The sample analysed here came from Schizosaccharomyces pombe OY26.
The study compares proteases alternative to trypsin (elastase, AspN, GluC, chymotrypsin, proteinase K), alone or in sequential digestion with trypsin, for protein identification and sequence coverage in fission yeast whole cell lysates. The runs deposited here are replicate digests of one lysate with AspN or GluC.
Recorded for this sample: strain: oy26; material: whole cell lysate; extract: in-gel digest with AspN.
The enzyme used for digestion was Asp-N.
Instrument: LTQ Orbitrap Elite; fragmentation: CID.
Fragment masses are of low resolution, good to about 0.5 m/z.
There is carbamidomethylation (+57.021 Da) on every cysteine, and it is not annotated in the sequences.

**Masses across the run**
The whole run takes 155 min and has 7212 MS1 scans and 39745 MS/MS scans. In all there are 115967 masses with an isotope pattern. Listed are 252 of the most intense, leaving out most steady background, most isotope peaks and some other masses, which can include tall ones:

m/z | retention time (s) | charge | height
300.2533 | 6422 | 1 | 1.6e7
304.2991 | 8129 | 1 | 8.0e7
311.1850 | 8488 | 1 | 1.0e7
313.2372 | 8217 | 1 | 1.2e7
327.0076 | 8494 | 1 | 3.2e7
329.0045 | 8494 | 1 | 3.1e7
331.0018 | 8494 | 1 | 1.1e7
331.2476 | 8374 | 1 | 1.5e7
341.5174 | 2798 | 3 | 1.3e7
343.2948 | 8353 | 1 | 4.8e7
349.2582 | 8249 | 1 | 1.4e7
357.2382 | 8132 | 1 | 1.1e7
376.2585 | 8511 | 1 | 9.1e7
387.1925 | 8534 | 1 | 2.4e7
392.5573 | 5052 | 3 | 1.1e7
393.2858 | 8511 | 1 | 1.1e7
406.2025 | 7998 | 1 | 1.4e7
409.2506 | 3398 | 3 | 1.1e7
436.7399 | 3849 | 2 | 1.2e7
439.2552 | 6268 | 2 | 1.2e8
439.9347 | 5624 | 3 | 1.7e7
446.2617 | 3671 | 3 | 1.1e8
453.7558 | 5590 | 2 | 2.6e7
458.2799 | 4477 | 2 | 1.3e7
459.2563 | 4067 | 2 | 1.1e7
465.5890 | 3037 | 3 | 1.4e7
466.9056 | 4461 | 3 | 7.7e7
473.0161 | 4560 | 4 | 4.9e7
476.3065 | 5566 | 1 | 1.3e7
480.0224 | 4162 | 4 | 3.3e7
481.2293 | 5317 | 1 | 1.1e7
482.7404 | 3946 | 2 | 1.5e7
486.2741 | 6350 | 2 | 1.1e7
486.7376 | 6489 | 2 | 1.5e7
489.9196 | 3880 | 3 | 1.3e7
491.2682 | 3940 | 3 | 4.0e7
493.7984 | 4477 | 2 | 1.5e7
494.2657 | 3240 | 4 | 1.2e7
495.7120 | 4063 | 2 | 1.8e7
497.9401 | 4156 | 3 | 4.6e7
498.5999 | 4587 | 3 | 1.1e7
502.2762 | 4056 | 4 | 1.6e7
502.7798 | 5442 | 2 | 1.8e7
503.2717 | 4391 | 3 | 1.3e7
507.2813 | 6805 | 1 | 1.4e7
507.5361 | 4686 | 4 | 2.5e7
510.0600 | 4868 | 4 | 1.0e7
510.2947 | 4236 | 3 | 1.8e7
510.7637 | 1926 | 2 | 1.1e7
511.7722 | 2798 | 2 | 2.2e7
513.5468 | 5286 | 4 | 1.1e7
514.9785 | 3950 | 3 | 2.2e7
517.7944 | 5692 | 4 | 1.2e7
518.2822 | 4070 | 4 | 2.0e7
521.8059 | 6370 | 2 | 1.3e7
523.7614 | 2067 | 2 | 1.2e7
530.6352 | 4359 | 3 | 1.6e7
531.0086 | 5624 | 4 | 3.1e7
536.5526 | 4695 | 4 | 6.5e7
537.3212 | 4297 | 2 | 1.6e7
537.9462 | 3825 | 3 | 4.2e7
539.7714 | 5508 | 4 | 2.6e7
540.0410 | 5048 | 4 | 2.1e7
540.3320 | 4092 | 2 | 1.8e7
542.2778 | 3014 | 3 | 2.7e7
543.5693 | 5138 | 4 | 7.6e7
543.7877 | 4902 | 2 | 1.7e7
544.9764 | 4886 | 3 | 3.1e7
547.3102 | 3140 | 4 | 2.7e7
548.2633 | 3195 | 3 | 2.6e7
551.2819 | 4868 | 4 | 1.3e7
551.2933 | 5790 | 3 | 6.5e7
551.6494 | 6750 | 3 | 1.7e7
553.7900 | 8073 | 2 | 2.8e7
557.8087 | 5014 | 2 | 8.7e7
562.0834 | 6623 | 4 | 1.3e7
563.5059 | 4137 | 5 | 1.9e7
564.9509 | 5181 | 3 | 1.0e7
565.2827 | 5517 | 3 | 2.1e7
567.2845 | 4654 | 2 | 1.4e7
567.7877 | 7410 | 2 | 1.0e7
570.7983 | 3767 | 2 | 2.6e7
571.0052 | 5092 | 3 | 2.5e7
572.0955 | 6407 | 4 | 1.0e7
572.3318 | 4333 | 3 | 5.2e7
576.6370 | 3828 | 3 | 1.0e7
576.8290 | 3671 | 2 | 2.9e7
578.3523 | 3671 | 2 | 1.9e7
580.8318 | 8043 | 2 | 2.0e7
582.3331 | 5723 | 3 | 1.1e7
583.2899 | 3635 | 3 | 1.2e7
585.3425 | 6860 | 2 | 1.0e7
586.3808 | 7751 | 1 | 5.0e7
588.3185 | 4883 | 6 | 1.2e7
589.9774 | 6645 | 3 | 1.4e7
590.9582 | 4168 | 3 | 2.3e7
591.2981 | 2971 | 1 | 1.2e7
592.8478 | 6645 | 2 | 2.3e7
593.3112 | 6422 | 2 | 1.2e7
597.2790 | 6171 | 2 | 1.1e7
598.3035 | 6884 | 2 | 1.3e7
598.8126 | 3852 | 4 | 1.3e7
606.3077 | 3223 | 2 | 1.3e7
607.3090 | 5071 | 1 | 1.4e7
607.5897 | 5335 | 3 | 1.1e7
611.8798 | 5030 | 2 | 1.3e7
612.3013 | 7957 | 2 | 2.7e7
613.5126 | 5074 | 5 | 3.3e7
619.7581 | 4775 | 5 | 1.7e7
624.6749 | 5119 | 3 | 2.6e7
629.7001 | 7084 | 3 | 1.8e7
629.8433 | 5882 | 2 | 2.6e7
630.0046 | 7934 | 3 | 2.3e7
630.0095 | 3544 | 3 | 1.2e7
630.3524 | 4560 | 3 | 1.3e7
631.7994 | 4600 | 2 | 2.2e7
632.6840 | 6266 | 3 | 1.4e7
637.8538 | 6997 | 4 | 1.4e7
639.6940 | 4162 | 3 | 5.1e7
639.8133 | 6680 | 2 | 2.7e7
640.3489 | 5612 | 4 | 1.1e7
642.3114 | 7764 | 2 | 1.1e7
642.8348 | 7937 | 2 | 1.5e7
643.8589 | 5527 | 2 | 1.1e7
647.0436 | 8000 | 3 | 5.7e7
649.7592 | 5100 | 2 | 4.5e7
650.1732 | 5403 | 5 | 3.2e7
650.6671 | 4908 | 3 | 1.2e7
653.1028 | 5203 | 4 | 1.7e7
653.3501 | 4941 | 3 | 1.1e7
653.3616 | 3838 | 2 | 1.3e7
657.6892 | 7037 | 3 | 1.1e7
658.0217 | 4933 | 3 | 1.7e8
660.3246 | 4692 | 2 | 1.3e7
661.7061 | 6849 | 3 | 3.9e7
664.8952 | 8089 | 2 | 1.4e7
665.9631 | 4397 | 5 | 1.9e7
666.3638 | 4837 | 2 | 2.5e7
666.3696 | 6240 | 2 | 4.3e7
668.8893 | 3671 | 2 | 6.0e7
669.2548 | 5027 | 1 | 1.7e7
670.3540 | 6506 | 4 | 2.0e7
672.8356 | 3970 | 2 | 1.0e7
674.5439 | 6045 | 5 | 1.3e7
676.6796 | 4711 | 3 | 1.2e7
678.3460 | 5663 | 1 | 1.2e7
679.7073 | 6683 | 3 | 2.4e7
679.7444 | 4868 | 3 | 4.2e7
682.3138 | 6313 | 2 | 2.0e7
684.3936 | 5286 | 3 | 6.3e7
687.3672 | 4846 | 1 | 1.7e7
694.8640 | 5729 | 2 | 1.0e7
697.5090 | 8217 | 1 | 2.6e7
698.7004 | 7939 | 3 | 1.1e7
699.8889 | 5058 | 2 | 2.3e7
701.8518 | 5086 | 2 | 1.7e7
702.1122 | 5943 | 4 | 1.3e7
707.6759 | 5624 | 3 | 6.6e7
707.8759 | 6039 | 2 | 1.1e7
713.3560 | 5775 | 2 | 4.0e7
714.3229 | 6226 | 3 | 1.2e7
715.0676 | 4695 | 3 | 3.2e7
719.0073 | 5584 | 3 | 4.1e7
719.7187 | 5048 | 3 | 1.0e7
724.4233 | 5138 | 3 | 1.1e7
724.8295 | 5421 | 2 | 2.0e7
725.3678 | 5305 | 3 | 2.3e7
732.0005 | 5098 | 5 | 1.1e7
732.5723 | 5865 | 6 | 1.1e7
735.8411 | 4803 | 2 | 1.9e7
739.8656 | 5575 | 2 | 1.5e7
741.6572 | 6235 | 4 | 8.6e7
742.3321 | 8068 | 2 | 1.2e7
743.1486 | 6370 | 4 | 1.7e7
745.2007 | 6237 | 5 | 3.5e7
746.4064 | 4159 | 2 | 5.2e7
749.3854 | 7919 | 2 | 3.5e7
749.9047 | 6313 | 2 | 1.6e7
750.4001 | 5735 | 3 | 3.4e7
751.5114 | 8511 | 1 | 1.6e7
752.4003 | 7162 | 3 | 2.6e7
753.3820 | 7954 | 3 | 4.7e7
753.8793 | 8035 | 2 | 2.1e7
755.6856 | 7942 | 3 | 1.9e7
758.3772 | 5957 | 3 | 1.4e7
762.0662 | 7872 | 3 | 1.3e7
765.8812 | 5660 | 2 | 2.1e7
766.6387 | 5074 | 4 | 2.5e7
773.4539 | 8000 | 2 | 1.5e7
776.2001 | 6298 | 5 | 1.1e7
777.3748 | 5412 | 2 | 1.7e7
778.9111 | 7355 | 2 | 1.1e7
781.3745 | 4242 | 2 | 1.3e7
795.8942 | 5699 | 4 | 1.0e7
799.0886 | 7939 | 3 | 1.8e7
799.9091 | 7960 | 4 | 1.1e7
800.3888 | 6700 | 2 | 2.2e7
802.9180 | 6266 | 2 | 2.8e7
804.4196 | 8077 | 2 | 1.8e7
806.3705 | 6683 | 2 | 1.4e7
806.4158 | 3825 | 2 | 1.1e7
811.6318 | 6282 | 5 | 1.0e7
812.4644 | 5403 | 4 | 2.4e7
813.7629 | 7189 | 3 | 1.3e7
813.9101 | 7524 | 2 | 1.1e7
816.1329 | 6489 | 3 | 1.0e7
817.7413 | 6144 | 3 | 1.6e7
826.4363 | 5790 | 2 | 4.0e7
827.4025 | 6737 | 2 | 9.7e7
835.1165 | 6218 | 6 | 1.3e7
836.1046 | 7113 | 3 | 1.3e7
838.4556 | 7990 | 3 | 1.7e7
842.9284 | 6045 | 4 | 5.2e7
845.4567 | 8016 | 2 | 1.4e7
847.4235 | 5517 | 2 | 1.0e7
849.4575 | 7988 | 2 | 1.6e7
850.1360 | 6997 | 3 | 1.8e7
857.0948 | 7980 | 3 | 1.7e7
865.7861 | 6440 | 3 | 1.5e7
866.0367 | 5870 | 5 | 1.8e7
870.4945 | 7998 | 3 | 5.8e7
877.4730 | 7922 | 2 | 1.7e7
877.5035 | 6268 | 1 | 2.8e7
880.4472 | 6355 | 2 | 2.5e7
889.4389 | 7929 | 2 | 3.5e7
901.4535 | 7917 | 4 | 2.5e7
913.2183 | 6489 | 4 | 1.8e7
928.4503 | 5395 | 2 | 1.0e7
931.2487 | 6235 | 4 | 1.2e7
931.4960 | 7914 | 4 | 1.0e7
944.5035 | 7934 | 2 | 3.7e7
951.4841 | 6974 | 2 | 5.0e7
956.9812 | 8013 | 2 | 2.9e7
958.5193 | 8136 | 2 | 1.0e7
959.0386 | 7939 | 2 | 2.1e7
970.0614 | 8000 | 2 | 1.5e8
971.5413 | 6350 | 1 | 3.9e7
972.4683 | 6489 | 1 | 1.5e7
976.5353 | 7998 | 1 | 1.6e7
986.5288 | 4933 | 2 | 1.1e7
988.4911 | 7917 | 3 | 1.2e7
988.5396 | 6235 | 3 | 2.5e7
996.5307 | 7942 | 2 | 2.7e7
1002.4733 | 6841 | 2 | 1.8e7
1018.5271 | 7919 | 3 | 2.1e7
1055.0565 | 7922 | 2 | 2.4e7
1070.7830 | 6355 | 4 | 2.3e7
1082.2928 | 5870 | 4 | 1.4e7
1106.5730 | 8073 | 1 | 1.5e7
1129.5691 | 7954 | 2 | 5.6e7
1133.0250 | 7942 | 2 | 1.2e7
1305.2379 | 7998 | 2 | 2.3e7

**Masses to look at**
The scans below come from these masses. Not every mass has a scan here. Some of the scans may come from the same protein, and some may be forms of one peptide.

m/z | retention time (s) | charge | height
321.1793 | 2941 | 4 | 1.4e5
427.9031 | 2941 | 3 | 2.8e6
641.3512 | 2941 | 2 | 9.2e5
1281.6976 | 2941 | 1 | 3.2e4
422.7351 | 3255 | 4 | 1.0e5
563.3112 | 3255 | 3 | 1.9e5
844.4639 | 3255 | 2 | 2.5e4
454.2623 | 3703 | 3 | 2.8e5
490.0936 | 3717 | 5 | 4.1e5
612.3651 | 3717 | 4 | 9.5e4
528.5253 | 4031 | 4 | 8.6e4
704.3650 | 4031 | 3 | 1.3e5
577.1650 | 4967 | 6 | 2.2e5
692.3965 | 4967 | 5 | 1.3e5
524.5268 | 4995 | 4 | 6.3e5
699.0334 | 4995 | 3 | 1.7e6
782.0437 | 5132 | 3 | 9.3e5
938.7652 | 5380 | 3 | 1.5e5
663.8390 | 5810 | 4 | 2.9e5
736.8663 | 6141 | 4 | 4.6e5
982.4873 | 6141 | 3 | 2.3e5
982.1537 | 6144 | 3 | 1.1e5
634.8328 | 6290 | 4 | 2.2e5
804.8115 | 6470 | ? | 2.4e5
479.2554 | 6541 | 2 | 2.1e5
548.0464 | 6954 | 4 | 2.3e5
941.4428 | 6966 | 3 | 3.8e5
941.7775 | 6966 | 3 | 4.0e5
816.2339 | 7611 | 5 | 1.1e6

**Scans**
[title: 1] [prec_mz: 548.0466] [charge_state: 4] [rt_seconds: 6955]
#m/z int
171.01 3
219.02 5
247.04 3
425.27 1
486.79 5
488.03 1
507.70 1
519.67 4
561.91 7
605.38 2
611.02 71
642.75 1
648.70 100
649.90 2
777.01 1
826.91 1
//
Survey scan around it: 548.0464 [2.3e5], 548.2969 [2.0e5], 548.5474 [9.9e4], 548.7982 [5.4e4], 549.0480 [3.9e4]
Peak assignments:
y5 648.70
y5 isotope 649.90
Best candidate: VIKRIESDGLISTEKPFCP (0.25)

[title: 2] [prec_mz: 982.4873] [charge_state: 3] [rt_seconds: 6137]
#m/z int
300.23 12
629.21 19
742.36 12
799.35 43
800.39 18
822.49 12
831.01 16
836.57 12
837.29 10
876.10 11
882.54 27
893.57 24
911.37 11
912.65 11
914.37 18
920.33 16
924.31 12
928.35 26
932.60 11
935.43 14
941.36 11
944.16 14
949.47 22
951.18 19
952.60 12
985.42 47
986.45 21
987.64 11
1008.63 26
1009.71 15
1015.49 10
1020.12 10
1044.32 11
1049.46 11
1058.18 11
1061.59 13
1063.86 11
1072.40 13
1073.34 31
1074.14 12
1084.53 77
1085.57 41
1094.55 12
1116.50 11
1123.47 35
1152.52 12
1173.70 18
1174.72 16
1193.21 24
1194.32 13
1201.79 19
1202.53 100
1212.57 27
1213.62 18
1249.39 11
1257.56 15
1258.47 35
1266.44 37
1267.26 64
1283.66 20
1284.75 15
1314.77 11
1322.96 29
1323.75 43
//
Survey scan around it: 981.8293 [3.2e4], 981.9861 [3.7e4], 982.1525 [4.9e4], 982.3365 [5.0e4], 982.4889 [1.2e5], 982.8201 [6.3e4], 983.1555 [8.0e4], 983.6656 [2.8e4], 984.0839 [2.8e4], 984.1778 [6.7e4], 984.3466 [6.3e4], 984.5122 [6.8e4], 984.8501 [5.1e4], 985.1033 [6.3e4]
Peak assignments:
b3 or b6 2+ 300.23
y5 629.21
y6 742.36
y7 799.35
y7 isotope 800.39
b16-H2O 2+ 822.49
y17 2+ 928.35
y8 985.42
y8 isotope 986.45
y18 2+ 1008.63
b10-NH3 or y19 2+ 1072.40
b20 2+ 1073.34
y9 1084.53
y9 isotope 1085.57
y20 2+ 1123.47
y21 2+ 1173.70
y22-H2O 2+ 1193.21
y22 2+ 1202.53
y10 1212.57
y10 isotope 1213.62
y23 2+ 1266.44
y11 1283.66
y11 isotope 1284.75
y24 2+ 1322.96
Best candidate: DAIIEGTTKCAGCGNLAKVWGLFGRSY at M+1 (0.98)

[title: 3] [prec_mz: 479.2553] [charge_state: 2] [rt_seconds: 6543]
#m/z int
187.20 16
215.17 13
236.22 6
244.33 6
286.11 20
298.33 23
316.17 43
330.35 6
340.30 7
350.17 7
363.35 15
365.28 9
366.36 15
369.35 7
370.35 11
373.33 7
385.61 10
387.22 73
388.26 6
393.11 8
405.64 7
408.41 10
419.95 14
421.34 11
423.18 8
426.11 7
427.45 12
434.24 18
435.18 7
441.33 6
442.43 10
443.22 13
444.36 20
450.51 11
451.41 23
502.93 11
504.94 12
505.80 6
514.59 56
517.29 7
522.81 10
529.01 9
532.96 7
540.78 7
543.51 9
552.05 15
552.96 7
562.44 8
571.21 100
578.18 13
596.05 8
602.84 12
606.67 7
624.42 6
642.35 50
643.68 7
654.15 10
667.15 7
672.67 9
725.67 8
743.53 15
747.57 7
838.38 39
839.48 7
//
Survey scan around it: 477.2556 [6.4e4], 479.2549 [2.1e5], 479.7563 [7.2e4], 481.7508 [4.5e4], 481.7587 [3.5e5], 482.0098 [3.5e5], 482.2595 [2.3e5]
Peak assignments:
b2 215.17
b3 286.11
y3 316.17
y4 387.22
y4 isotope 388.26
b5 571.21
b6-H2O 624.42
b6 642.35
y7 743.53
b8 838.38
b8 isotope 839.48
Best candidate: DVAWVAPVT (0.99)

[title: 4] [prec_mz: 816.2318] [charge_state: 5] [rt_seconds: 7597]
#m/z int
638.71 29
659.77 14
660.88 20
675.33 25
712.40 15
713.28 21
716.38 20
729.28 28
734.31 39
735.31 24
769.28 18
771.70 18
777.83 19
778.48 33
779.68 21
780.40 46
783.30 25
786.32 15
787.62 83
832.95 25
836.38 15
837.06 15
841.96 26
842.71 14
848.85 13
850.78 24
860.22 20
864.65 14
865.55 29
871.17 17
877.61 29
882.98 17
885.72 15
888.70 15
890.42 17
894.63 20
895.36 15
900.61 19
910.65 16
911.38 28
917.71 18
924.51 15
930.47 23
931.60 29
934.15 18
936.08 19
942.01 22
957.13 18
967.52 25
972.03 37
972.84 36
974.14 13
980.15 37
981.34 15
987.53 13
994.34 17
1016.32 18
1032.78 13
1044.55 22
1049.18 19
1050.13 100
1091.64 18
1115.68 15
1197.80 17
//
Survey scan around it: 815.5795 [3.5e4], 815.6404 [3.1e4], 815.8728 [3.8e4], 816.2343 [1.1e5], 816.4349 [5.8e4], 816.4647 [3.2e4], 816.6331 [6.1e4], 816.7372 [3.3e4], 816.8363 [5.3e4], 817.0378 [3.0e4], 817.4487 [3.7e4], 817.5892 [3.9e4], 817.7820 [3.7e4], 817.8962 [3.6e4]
Peak assignments:
y6 675.33
b6-H2O 716.38
b6 734.31
b6 isotope 735.31
y21 3+ 780.40
b8 930.47
y8 967.52
b19 2+ 1049.18
b22 2+ 1197.80
Best candidate: DTFEKIPVPLNNLEKGVSDLLAKIQTNMYETAKAER at M+1 (0.60); else DTFEKIPVPLN[Deamidated]NLEKGVSDLLAKIQTNMYETAKAER (0.10); else DTFEKIPVPLNN[Deamidated]LEKGVSDLLAKIQTNMYETAKAER (0.10)

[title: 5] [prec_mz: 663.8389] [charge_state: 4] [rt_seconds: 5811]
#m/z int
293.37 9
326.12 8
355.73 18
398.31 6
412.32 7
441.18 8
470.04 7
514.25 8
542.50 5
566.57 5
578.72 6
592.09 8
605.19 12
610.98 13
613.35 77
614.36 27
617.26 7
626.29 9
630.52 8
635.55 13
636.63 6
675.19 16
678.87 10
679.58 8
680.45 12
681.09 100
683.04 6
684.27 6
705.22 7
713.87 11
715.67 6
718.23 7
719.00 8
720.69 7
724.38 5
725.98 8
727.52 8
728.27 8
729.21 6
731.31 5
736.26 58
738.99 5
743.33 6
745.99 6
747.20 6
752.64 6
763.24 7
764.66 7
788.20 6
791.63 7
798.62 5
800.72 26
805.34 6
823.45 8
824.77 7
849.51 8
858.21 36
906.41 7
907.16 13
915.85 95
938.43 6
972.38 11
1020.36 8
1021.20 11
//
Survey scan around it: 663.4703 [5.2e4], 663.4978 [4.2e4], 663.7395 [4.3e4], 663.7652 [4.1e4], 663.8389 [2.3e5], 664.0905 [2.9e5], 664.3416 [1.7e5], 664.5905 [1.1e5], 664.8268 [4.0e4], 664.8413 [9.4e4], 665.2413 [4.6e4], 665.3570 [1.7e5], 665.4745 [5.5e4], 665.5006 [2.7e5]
Peak assignments:
b6 2+ 355.73
b4 514.25
y15 3+ 610.98
b5 613.35
b5 isotope 614.36
y10 2+ 635.55
y11 2+ 678.87
y17 3+ 681.09
y18 3+ 713.87
y12 2+ 736.26
y13 2+ 800.72
b7 823.45
y14 2+ 858.21
y15 2+ 915.85
b8 938.43
y16 2+ 972.38
y17 2+ 1020.36
Best candidate: DERIVPLDDENSNYALCKKLIF (0.99)

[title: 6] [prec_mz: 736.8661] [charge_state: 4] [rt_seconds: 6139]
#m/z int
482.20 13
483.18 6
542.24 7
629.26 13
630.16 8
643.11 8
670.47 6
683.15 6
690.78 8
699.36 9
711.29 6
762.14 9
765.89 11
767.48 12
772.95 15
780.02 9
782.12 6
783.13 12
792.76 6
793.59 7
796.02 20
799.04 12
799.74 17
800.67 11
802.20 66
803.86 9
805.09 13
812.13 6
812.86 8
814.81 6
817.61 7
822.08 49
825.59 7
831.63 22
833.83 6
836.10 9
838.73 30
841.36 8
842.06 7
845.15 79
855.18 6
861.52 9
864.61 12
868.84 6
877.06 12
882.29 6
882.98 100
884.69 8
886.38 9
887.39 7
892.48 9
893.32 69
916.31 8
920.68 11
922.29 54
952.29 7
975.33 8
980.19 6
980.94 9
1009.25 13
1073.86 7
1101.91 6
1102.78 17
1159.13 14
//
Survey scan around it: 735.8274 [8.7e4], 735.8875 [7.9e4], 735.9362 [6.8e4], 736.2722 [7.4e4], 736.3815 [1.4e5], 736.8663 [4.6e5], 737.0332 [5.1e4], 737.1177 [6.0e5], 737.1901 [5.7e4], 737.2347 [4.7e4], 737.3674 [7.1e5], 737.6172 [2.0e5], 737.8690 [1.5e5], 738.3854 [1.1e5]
Peak assignments:
y4 482.20
y4 isotope 483.18
b5 542.24
y5 629.26
b15-H2O 2+ 765.89
b22 3+ 772.95
y22 3+ 802.20
b23 3+ 822.08
b16 2+ 831.63
y23 3+ 845.15
y15 2+ 864.61
y16 2+ 893.32
b19 2+ 980.94
b21 2+ 1101.91
Best candidate: DAIIEGTTKCAGCGNLAKVWGLFGRSY (0.99)

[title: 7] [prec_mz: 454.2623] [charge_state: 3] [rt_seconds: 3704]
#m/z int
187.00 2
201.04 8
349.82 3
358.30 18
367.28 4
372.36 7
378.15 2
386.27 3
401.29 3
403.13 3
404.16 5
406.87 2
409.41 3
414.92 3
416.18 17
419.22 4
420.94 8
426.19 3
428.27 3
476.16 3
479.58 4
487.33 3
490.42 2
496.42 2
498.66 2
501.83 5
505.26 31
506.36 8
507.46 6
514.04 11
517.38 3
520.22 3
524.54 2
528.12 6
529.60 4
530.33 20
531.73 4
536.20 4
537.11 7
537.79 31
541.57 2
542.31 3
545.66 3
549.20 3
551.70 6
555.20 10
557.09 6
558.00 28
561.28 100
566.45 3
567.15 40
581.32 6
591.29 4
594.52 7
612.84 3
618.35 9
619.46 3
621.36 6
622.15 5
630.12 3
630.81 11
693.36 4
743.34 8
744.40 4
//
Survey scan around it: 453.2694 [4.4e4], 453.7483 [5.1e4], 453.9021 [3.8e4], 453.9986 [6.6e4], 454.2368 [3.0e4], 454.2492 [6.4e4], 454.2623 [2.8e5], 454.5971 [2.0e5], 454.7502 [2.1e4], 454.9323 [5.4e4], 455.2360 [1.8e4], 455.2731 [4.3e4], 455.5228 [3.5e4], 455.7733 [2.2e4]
Peak assignments:
a2 or y5-H2O 3+ 201.04
y3 404.16
y10 3+ 416.18
y4 505.26
y4 isotope 506.36
y9 2+ 567.15
y5 618.35
y5 isotope 619.46
b6 743.34
b6 isotope 744.40
Best candidate: DLMRNLITRKT (0.99)

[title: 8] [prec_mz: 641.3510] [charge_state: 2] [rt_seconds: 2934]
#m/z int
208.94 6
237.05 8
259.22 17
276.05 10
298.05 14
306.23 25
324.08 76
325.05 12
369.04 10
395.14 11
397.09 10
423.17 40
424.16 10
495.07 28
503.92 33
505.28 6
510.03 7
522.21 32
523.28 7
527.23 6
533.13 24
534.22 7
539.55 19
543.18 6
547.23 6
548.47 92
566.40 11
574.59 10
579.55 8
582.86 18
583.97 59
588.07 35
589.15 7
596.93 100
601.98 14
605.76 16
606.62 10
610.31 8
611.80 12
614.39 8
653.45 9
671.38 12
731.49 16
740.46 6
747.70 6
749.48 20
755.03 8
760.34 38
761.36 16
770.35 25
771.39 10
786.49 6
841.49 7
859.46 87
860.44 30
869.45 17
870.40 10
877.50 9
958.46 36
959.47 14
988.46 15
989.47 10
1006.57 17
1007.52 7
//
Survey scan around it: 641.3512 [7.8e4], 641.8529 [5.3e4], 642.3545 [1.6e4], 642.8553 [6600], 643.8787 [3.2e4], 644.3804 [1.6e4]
Peak assignments:
y2 276.05
b3 324.08
a4 395.14
b4 423.17
b4 isotope 424.16
b9 2+ 503.92
b5 522.21
b5 isotope 523.28
y4 533.13
y4 isotope 534.22
y9 2+ 548.47
y10 2+ 583.97
b10 2+ 596.93
y5-H2O 614.39
b7 749.48
y6 760.34
y6 isotope 761.36
y7-H2O 841.49
y7 859.46
y7 isotope 860.44
b8 877.50
y8 958.46
y8 isotope 959.47
b9-H2O 988.46
b9 1006.57
b9 isotope 1007.52
Best candidate: DAHVVKVKEWA (0.99)

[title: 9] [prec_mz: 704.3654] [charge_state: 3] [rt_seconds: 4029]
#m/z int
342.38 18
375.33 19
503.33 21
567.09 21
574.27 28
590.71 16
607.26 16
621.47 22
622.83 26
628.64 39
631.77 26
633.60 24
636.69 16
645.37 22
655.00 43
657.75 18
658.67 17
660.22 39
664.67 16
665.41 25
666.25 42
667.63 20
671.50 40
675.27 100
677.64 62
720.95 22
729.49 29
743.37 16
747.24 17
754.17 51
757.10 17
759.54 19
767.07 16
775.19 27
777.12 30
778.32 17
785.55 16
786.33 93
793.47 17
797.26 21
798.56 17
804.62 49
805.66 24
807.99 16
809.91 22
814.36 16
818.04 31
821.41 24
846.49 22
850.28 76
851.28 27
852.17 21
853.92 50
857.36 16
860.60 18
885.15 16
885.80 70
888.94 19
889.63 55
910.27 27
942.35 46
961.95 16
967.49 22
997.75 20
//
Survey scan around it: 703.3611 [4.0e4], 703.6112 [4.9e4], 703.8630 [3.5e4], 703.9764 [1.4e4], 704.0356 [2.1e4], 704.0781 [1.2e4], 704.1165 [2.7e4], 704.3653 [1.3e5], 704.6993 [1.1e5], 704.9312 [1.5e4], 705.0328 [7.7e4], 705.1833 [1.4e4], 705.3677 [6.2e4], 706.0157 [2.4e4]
Peak assignments:
y3 375.33
y4 503.33
y5 574.27
y16 3+ 628.64
y11 2+ 665.41
y17 3+ 666.25
y6 675.27
y12 2+ 729.49
y13 2+ 786.33
y7 or b14 2+ 804.62
y14 2+ 850.28
y15 2+ 885.80
y16 2+ 942.35
y8 967.49
Best candidate: DLLAKIQTNM[Oxidation]YETAKAER (0.99)

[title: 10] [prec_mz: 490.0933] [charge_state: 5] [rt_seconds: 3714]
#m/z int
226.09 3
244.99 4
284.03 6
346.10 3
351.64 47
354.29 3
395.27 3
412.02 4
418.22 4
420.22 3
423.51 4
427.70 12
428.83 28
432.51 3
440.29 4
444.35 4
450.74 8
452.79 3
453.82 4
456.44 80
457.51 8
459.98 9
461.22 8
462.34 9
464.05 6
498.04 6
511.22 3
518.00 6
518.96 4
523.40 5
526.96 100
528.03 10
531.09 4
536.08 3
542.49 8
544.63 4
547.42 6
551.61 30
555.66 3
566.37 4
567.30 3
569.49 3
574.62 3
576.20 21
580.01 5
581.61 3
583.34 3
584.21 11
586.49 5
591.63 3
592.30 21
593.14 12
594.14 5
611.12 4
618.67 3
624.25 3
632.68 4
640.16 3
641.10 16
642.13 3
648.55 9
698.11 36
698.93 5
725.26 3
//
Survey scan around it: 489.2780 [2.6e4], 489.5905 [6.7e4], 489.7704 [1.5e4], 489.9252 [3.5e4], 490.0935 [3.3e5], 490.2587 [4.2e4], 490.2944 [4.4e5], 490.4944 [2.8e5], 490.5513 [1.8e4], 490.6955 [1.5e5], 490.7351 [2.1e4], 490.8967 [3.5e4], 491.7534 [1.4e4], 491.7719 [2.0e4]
Peak assignments:
b2 244.99
y7 2+ 428.83
y9 2+ 526.96
y10 2+ 576.20
b10 2+ 592.30
b11 2+ 648.55
b12 2+ 698.11
Best candidate: DENLKKNIKVLVPVNEKPQKL (0.90)

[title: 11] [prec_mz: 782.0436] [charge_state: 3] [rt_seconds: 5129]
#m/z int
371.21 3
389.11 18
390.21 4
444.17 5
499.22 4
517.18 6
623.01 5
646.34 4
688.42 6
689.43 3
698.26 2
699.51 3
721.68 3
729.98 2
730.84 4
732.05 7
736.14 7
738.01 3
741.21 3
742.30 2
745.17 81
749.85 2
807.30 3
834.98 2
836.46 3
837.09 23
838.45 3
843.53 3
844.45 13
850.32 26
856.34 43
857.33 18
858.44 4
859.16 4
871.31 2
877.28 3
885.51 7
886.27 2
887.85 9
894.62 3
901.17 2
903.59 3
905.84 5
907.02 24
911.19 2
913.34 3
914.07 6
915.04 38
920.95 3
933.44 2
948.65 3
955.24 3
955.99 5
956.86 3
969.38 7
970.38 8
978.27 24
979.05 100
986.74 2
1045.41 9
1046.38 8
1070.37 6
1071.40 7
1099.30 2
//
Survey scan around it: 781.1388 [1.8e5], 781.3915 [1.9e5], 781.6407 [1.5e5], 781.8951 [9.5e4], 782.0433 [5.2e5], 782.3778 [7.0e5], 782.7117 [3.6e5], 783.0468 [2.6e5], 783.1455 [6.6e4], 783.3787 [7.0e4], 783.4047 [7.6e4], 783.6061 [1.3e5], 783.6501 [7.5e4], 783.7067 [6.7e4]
Peak assignments:
y4 389.11
y4 isotope 390.21
b4 444.17
y5 517.18
b13 2+ 688.42
b14 2+ 745.17
y8 856.34
y8 isotope 857.33
Best candidate: DEKAPSMGAKSLCIPLEQPSGE (0.99)

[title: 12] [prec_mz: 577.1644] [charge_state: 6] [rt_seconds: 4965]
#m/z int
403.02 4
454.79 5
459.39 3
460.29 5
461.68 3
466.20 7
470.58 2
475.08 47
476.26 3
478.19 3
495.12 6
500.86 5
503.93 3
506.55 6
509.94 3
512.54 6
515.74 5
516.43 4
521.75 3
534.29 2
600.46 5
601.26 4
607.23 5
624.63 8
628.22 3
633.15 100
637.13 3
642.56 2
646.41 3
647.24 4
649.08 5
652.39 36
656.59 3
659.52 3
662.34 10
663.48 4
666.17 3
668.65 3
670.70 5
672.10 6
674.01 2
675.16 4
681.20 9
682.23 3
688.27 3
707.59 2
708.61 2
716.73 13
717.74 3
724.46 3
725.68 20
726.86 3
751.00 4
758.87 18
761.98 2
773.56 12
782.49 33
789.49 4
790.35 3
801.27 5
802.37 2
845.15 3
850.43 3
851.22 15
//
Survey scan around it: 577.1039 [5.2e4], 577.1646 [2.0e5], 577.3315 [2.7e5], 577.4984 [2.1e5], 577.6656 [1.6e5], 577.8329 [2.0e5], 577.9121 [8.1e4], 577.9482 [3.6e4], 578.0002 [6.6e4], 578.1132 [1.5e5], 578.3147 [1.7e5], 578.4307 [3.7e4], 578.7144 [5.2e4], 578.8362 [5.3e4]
Peak assignments:
y5 460.29
y19 3+ 633.15
y7 662.34
y7 isotope 663.48
b13 2+ 725.68
Best candidate: DSPKPPKDRITLTLPVVTHAQAIAFVTTGAGKK (0.90)

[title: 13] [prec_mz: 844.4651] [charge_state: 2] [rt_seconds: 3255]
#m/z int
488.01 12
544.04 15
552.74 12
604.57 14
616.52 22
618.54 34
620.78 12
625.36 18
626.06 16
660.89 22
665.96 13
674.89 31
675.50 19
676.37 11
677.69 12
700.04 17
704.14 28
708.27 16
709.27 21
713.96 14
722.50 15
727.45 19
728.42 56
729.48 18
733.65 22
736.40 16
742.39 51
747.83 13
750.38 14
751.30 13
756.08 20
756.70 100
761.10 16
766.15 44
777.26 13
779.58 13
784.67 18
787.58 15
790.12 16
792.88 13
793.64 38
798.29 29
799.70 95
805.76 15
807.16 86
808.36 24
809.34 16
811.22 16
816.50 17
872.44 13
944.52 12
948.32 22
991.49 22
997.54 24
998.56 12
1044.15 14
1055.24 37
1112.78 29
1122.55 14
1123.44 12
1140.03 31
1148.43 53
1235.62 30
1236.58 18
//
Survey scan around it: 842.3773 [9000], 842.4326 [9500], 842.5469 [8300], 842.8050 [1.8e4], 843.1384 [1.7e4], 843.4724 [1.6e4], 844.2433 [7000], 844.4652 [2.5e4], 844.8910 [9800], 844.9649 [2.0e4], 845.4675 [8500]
Peak assignments:
b10 2+ 618.54
b11 2+ 674.89
y12 2+ 722.50
b6-NH3 727.45
b12 2+ 756.70
b13 2+ 807.16
y7 816.50
b7 872.44
y8 944.52
b8-H2O 991.49
b9 1122.55
b9 isotope 1123.44
b10 1235.62
b10 isotope 1236.58
Best candidate: MIQNEKKHLILYTG (0.99)

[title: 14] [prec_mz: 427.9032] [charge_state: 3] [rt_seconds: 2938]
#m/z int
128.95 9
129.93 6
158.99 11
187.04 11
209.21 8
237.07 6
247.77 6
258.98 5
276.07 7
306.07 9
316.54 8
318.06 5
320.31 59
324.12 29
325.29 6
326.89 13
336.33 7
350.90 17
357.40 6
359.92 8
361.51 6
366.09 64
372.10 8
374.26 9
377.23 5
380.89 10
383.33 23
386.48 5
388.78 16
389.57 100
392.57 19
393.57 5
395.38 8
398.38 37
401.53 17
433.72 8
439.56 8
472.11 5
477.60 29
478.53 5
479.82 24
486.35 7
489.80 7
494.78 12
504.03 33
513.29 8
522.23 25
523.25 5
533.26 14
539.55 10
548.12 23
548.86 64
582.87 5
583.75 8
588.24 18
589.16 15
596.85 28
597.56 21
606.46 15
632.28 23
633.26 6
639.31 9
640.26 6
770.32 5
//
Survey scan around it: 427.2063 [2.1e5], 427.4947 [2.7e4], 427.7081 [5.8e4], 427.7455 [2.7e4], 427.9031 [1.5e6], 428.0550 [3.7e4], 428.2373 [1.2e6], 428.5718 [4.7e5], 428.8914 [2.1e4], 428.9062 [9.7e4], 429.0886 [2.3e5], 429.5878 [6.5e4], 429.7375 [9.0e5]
Same neutral mass as scan 8, in a different charge state and at about the same time. Shared peaks include scan 8's b3, b5, b9 2+, b10 2+, y2, y4 and y10 2+.
Peak assignments:
W immonium 158.99
b2 187.04
y2 276.07
b3-H2O 306.07
y5 2+ or b6-H2O 2+ 316.54
y8 3+ 320.31
b3 324.12
y9 3+ or b7-H2O 2+ 366.09
y6 2+ 380.89
y10 3+ 389.57
b10 3+ 398.38
y8 2+ 479.82
b9-H2O 2+ 494.78
b9 2+ 504.03
b5 522.23
b5 isotope 523.25
y4 533.26
y10 2+ 583.75
b10 2+ 596.85
y5 632.28
y5 isotope 633.26
Best candidate: DAHVVKVKEWA (0.99)

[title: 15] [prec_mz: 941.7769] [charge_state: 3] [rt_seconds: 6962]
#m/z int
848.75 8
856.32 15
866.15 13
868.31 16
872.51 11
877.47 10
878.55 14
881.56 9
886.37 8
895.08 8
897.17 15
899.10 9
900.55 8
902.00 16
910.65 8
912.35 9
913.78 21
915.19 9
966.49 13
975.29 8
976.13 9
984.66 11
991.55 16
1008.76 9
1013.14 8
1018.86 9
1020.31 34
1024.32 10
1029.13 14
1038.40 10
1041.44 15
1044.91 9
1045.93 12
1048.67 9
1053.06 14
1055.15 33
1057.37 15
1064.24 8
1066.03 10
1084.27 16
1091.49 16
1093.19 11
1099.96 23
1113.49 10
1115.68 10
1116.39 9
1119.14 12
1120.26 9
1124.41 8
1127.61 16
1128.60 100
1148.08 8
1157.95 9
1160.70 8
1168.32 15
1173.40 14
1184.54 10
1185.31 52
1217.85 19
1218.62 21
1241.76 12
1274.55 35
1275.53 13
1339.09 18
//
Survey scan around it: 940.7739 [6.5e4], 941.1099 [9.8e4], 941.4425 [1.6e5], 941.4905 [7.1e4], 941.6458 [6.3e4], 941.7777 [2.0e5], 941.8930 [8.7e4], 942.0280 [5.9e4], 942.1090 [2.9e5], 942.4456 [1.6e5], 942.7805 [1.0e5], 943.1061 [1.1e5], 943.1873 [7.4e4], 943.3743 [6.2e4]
Peak assignments:
y8 966.49
y9 1113.49
b21 2+ 1168.32
y21 2+ 1184.54
b22 2+ 1217.85
b23 2+ 1274.55
Best candidate: DLLLLGCGPDGHTCSLFPDHEVLQE at M+1 (0.80)

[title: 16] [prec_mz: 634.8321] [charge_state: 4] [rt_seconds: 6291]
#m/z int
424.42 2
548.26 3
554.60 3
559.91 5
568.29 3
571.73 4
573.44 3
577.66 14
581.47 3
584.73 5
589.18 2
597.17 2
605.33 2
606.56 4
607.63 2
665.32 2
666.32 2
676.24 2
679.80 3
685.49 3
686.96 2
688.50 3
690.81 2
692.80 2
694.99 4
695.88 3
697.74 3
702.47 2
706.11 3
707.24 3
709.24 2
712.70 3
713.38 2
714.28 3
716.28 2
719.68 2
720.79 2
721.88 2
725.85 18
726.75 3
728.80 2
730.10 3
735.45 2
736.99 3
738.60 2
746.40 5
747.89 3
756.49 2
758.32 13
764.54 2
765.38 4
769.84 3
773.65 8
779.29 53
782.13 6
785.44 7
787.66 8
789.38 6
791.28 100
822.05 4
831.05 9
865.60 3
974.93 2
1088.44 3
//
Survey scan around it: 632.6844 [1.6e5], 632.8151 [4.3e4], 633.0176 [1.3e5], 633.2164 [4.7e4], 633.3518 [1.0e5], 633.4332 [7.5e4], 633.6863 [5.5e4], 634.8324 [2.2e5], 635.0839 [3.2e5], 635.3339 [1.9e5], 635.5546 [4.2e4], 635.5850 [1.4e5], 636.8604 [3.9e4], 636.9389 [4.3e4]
Peak assignments:
b15-H2O 3+ or b15-NH3 3+ 577.66
b5 665.32
y6 688.50
b19 3+ 725.85
b20 3+ 758.32
b13 2+ 787.66
b21 3+ 791.28
b14 2+ 831.05
Best candidate: DEYEKQLVHVFANSSTVKVPVF (0.99)

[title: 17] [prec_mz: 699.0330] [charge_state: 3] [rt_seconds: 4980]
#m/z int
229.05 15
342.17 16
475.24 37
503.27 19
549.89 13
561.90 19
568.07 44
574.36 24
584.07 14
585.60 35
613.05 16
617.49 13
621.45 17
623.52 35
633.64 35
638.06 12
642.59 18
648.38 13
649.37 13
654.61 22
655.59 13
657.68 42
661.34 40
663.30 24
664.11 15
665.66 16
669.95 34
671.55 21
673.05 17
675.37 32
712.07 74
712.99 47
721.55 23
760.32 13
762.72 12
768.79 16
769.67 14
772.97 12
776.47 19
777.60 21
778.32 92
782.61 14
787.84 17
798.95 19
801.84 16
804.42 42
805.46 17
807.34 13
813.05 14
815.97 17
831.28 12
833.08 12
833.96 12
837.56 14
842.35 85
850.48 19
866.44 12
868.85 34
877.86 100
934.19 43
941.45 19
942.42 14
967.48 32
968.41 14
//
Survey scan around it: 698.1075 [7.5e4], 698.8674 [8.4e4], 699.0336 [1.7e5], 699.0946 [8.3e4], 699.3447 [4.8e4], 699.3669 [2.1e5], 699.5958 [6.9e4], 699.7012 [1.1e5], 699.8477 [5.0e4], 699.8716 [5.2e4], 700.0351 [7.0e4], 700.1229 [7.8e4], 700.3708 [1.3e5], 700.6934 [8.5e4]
Relative to scan 9, this peptide measures about 16.00 Da lighter. Recurring here: that scan's y4, y5, y6 and y8. Shifted by that mass, divided by the ion's charge: that scan's y11 2+ to 657.68, y12 2+ to 721.55, y13 2+ to 778.32, y14 2+ to 842.35, y15 2+ to 877.86.
Peak assignments:
b2 229.05
b3 342.17
y4 503.27
y9 2+ 549.89
y5 574.36
y15 3+ 585.60
y11 2+ 657.68
y6 675.37
y12 2+ 721.55
y13 2+ 778.32
b7 782.61
y7 804.42
y7 isotope 805.46
y14 2+ 842.35
y15 2+ 877.86
y16 2+ 934.19
y8 967.48
y8 isotope 968.41
Best candidate: DLLAKIQTNMYETAKAER (0.99)

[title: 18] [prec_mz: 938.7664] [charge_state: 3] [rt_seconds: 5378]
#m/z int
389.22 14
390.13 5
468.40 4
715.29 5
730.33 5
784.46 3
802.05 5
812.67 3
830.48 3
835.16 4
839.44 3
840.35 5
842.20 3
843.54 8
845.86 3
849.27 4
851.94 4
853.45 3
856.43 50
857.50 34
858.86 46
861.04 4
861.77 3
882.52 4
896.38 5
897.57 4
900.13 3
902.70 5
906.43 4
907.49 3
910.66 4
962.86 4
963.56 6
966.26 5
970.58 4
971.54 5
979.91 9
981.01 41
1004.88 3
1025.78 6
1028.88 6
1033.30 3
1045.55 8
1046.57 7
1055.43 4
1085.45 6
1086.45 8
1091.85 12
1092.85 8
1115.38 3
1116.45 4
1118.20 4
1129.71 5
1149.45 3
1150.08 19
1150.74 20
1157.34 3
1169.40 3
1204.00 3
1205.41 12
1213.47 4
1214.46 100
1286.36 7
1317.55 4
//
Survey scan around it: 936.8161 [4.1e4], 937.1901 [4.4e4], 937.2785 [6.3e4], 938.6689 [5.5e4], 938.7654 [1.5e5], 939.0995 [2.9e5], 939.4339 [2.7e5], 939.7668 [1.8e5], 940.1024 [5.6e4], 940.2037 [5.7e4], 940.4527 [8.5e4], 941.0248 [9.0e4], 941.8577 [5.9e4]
Compared with scan 11, the neutral mass is about 470.17 Da heavier. The peaks in common include that scan's y4 and y8. Moved by the same mass, divided by the ion's charge: that scan's b14 2+ to 979.91 (b18 2+ here).
Peak assignments:
y4 389.22
b6 715.29
y8-NH3 839.44
b16 2+ or b7 843.54
y8 856.43
y8 isotope 857.50
y16 2+ 858.86
b8-H2O 896.38
y17 2+ 902.70
b18 2+ 979.91
b22-NH3 2+ 1205.41
Best candidate: DEPEDEKAPSMGAKSLCIPLEQPSGE (0.90)

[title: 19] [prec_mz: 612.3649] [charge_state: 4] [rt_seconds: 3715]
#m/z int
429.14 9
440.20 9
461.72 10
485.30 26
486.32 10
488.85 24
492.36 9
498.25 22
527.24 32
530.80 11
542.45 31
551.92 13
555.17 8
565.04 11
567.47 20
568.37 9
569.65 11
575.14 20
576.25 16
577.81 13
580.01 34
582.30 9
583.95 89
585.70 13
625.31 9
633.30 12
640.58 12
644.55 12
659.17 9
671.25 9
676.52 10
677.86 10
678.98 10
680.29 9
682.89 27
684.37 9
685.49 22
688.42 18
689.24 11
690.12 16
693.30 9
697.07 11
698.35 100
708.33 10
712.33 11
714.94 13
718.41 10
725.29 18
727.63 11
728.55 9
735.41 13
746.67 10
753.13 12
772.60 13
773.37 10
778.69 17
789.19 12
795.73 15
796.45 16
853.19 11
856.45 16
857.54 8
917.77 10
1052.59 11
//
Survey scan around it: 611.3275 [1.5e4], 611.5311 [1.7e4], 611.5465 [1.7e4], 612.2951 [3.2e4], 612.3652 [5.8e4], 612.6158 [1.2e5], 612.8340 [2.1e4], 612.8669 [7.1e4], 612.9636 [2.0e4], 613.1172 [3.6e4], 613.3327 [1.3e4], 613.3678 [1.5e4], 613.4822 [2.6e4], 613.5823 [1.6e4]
Peak assignments:
y4 485.30
y4 isotope 486.32
y9 2+ 527.24
b9 2+ 542.45
b5-H2O 582.30
b12 2+ 698.35
y13 2+ or b13 2+ 746.67
b15 2+ 853.19
y7 856.45
y7 isotope 857.54
b16 2+ 917.77
y9 1052.59
Best candidate: DENLKKNIKVLVPVNEKPQKL (0.99)

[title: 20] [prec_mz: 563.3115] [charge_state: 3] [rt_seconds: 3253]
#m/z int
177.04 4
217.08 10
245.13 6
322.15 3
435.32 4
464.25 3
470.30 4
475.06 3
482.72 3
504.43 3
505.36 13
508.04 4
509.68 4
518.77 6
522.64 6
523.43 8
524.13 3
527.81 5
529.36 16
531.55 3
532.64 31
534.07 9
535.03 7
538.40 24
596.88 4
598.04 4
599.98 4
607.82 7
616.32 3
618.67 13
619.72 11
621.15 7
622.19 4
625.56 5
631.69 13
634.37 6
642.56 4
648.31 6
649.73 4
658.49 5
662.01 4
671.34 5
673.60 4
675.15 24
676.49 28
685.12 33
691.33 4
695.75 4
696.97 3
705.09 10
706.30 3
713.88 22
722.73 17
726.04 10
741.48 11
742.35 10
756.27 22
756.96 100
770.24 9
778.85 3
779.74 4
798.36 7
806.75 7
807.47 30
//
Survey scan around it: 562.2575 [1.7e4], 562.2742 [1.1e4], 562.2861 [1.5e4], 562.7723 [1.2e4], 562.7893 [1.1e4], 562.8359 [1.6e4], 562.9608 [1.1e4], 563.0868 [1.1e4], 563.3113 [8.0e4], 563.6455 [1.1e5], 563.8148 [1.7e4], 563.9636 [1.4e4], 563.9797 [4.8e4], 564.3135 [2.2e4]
The same neutral mass as scan 13, in a different charge state and at about the same time. The peaks in common include scan 13's b10 2+, b11 2+, b12 2+ and y12 2+.
Peak assignments:
y2 177.04
a2 217.08
b2 245.13
y3-H2O 322.15
b8 2+ 505.36
b13 3+ 538.40
b5 616.32
b10 2+ 618.67
y11 2+ 658.49
b11 2+ 675.15
y12 2+ 722.73
b12 2+ 756.27
Best candidate: MIQNEKKHLILYTG (0.99)

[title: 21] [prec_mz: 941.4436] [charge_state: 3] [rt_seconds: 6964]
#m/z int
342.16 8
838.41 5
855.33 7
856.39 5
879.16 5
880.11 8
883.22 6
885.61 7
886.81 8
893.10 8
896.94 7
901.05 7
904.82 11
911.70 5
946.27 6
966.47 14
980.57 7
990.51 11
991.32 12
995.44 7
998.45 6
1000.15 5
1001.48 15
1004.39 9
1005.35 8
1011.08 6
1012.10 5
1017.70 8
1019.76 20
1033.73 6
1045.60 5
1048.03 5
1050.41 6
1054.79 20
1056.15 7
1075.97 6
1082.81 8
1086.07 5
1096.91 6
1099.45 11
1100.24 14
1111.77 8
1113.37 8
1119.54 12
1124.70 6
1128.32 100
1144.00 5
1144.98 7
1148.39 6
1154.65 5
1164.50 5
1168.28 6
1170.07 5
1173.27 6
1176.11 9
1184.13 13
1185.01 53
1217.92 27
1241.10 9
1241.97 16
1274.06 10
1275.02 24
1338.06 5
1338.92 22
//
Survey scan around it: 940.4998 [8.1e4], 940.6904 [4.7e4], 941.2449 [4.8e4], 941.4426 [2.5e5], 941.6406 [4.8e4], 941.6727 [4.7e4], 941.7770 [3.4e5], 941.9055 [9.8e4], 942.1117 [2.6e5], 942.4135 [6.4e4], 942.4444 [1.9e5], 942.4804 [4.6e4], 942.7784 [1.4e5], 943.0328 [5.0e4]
Peak assignments:
b3 342.16
y8 966.47
y17 2+ 991.32
y18 2+ 1019.76
b10 1054.79
y19 2+ 1099.45
b11 1111.77
y20 2+ 1128.32
b21 2+ 1168.28
y21 2+ 1185.01
b22 2+ 1217.92
y22 2+ 1241.10
b23 2+ 1274.06
Best candidate: DLLLLGCGPDGHTCSLFPDHEVLQE (0.99)

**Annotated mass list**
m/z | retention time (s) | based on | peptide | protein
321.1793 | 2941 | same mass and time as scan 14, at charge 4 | DAHVVKVKEWA | prs1
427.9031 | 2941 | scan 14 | DAHVVKVKEWA | prs1
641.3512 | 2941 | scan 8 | DAHVVKVKEWA | prs1
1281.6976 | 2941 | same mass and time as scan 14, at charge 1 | DAHVVKVKEWA | prs1
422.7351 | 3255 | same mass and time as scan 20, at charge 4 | MIQNEKKHLILYTG | SPCC737.06c
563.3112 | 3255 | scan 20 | MIQNEKKHLILYTG | SPCC737.06c
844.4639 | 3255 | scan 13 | MIQNEKKHLILYTG | SPCC737.06c
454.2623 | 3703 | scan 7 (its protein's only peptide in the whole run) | DLMRNLITRKT | bpl1 (rests on one peptide)
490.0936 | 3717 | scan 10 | DENLKKNIKVLVPVNEKPQKL | SPCC737.06c
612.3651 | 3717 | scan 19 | DENLKKNIKVLVPVNEKPQKL | SPCC737.06c
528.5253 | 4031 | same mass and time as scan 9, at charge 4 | DLLAKIQTNM[Oxidation]YETAKAER | prs1
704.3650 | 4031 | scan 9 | DLLAKIQTNM[Oxidation]YETAKAER | prs1
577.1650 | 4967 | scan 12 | DSPKPPKDRITLTLPVVTHAQAIAFVTTGAGKK | SPCC16C4.10
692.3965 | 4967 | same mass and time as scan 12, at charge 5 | DSPKPPKDRITLTLPVVTHAQAIAFVTTGAGKK | SPCC16C4.10
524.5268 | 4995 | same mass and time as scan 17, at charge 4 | DLLAKIQTNMYETAKAER | prs1
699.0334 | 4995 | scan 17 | DLLAKIQTNMYETAKAER | prs1
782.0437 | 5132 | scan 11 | DEKAPSMGAKSLCIPLEQPSGE | prs1
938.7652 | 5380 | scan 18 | DEPEDEKAPSMGAKSLCIPLEQPSGE | prs1
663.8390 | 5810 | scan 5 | DERIVPLDDENSNYALCKKLIF | SPCC16C4.10
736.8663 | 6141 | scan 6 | DAIIEGTTKCAGCGNLAKVWGLFGRSY | prs1
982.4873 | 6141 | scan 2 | DAIIEGTTKCAGCGNLAKVWGLFGRSY at M+1 | prs1
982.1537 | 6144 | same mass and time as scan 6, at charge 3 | DAIIEGTTKCAGCGNLAKVWGLFGRSY | prs1
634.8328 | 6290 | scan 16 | DEYEKQLVHVFANSSTVKVPVF | SPCC16C4.10
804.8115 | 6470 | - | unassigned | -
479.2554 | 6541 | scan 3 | DVAWVAPVT | SPCC16C4.10
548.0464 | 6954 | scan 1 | VIKRIESDGLISTEKPFCP (only a guess) | -
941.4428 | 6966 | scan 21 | DLLLLGCGPDGHTCSLFPDHEVLQE | SPCC16C4.10
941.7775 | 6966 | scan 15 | DLLLLGCGPDGHTCSLFPDHEVLQE at M+1 (uncertain) | SPCC16C4.10, if the peptide is right
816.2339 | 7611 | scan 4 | DTFEKIPVPLNNLEKGVSDLLAKIQTNMYETAKAER at M+1 (modification uncertain) | prs1

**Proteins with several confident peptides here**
- Scans 2, 4, 6, 8, 9, 11, 14, 17 and 18: 6 peptides of Putative proline--tRNA ligase C19C7.06 (prs1, O60155). These scans cover residues 581-627 and 664-716 of its 716 residues.
- Scans 3, 5, 12, 16 and 21: 5 peptides of Probable 6-phosphogluconolactonase (SPCC16C4.10, O74455). These scans cover residues 68-89 and 120-208 of its 257 residues. Scan 15 may belong here too.
- Scans 10, 13, 19 and 20: 2 peptides of Putative glutamate--cysteine ligase regulatory subunit (SPCC737.06c, O94246). These scans cover residues 1-14 and 53-73 of its 287 residues.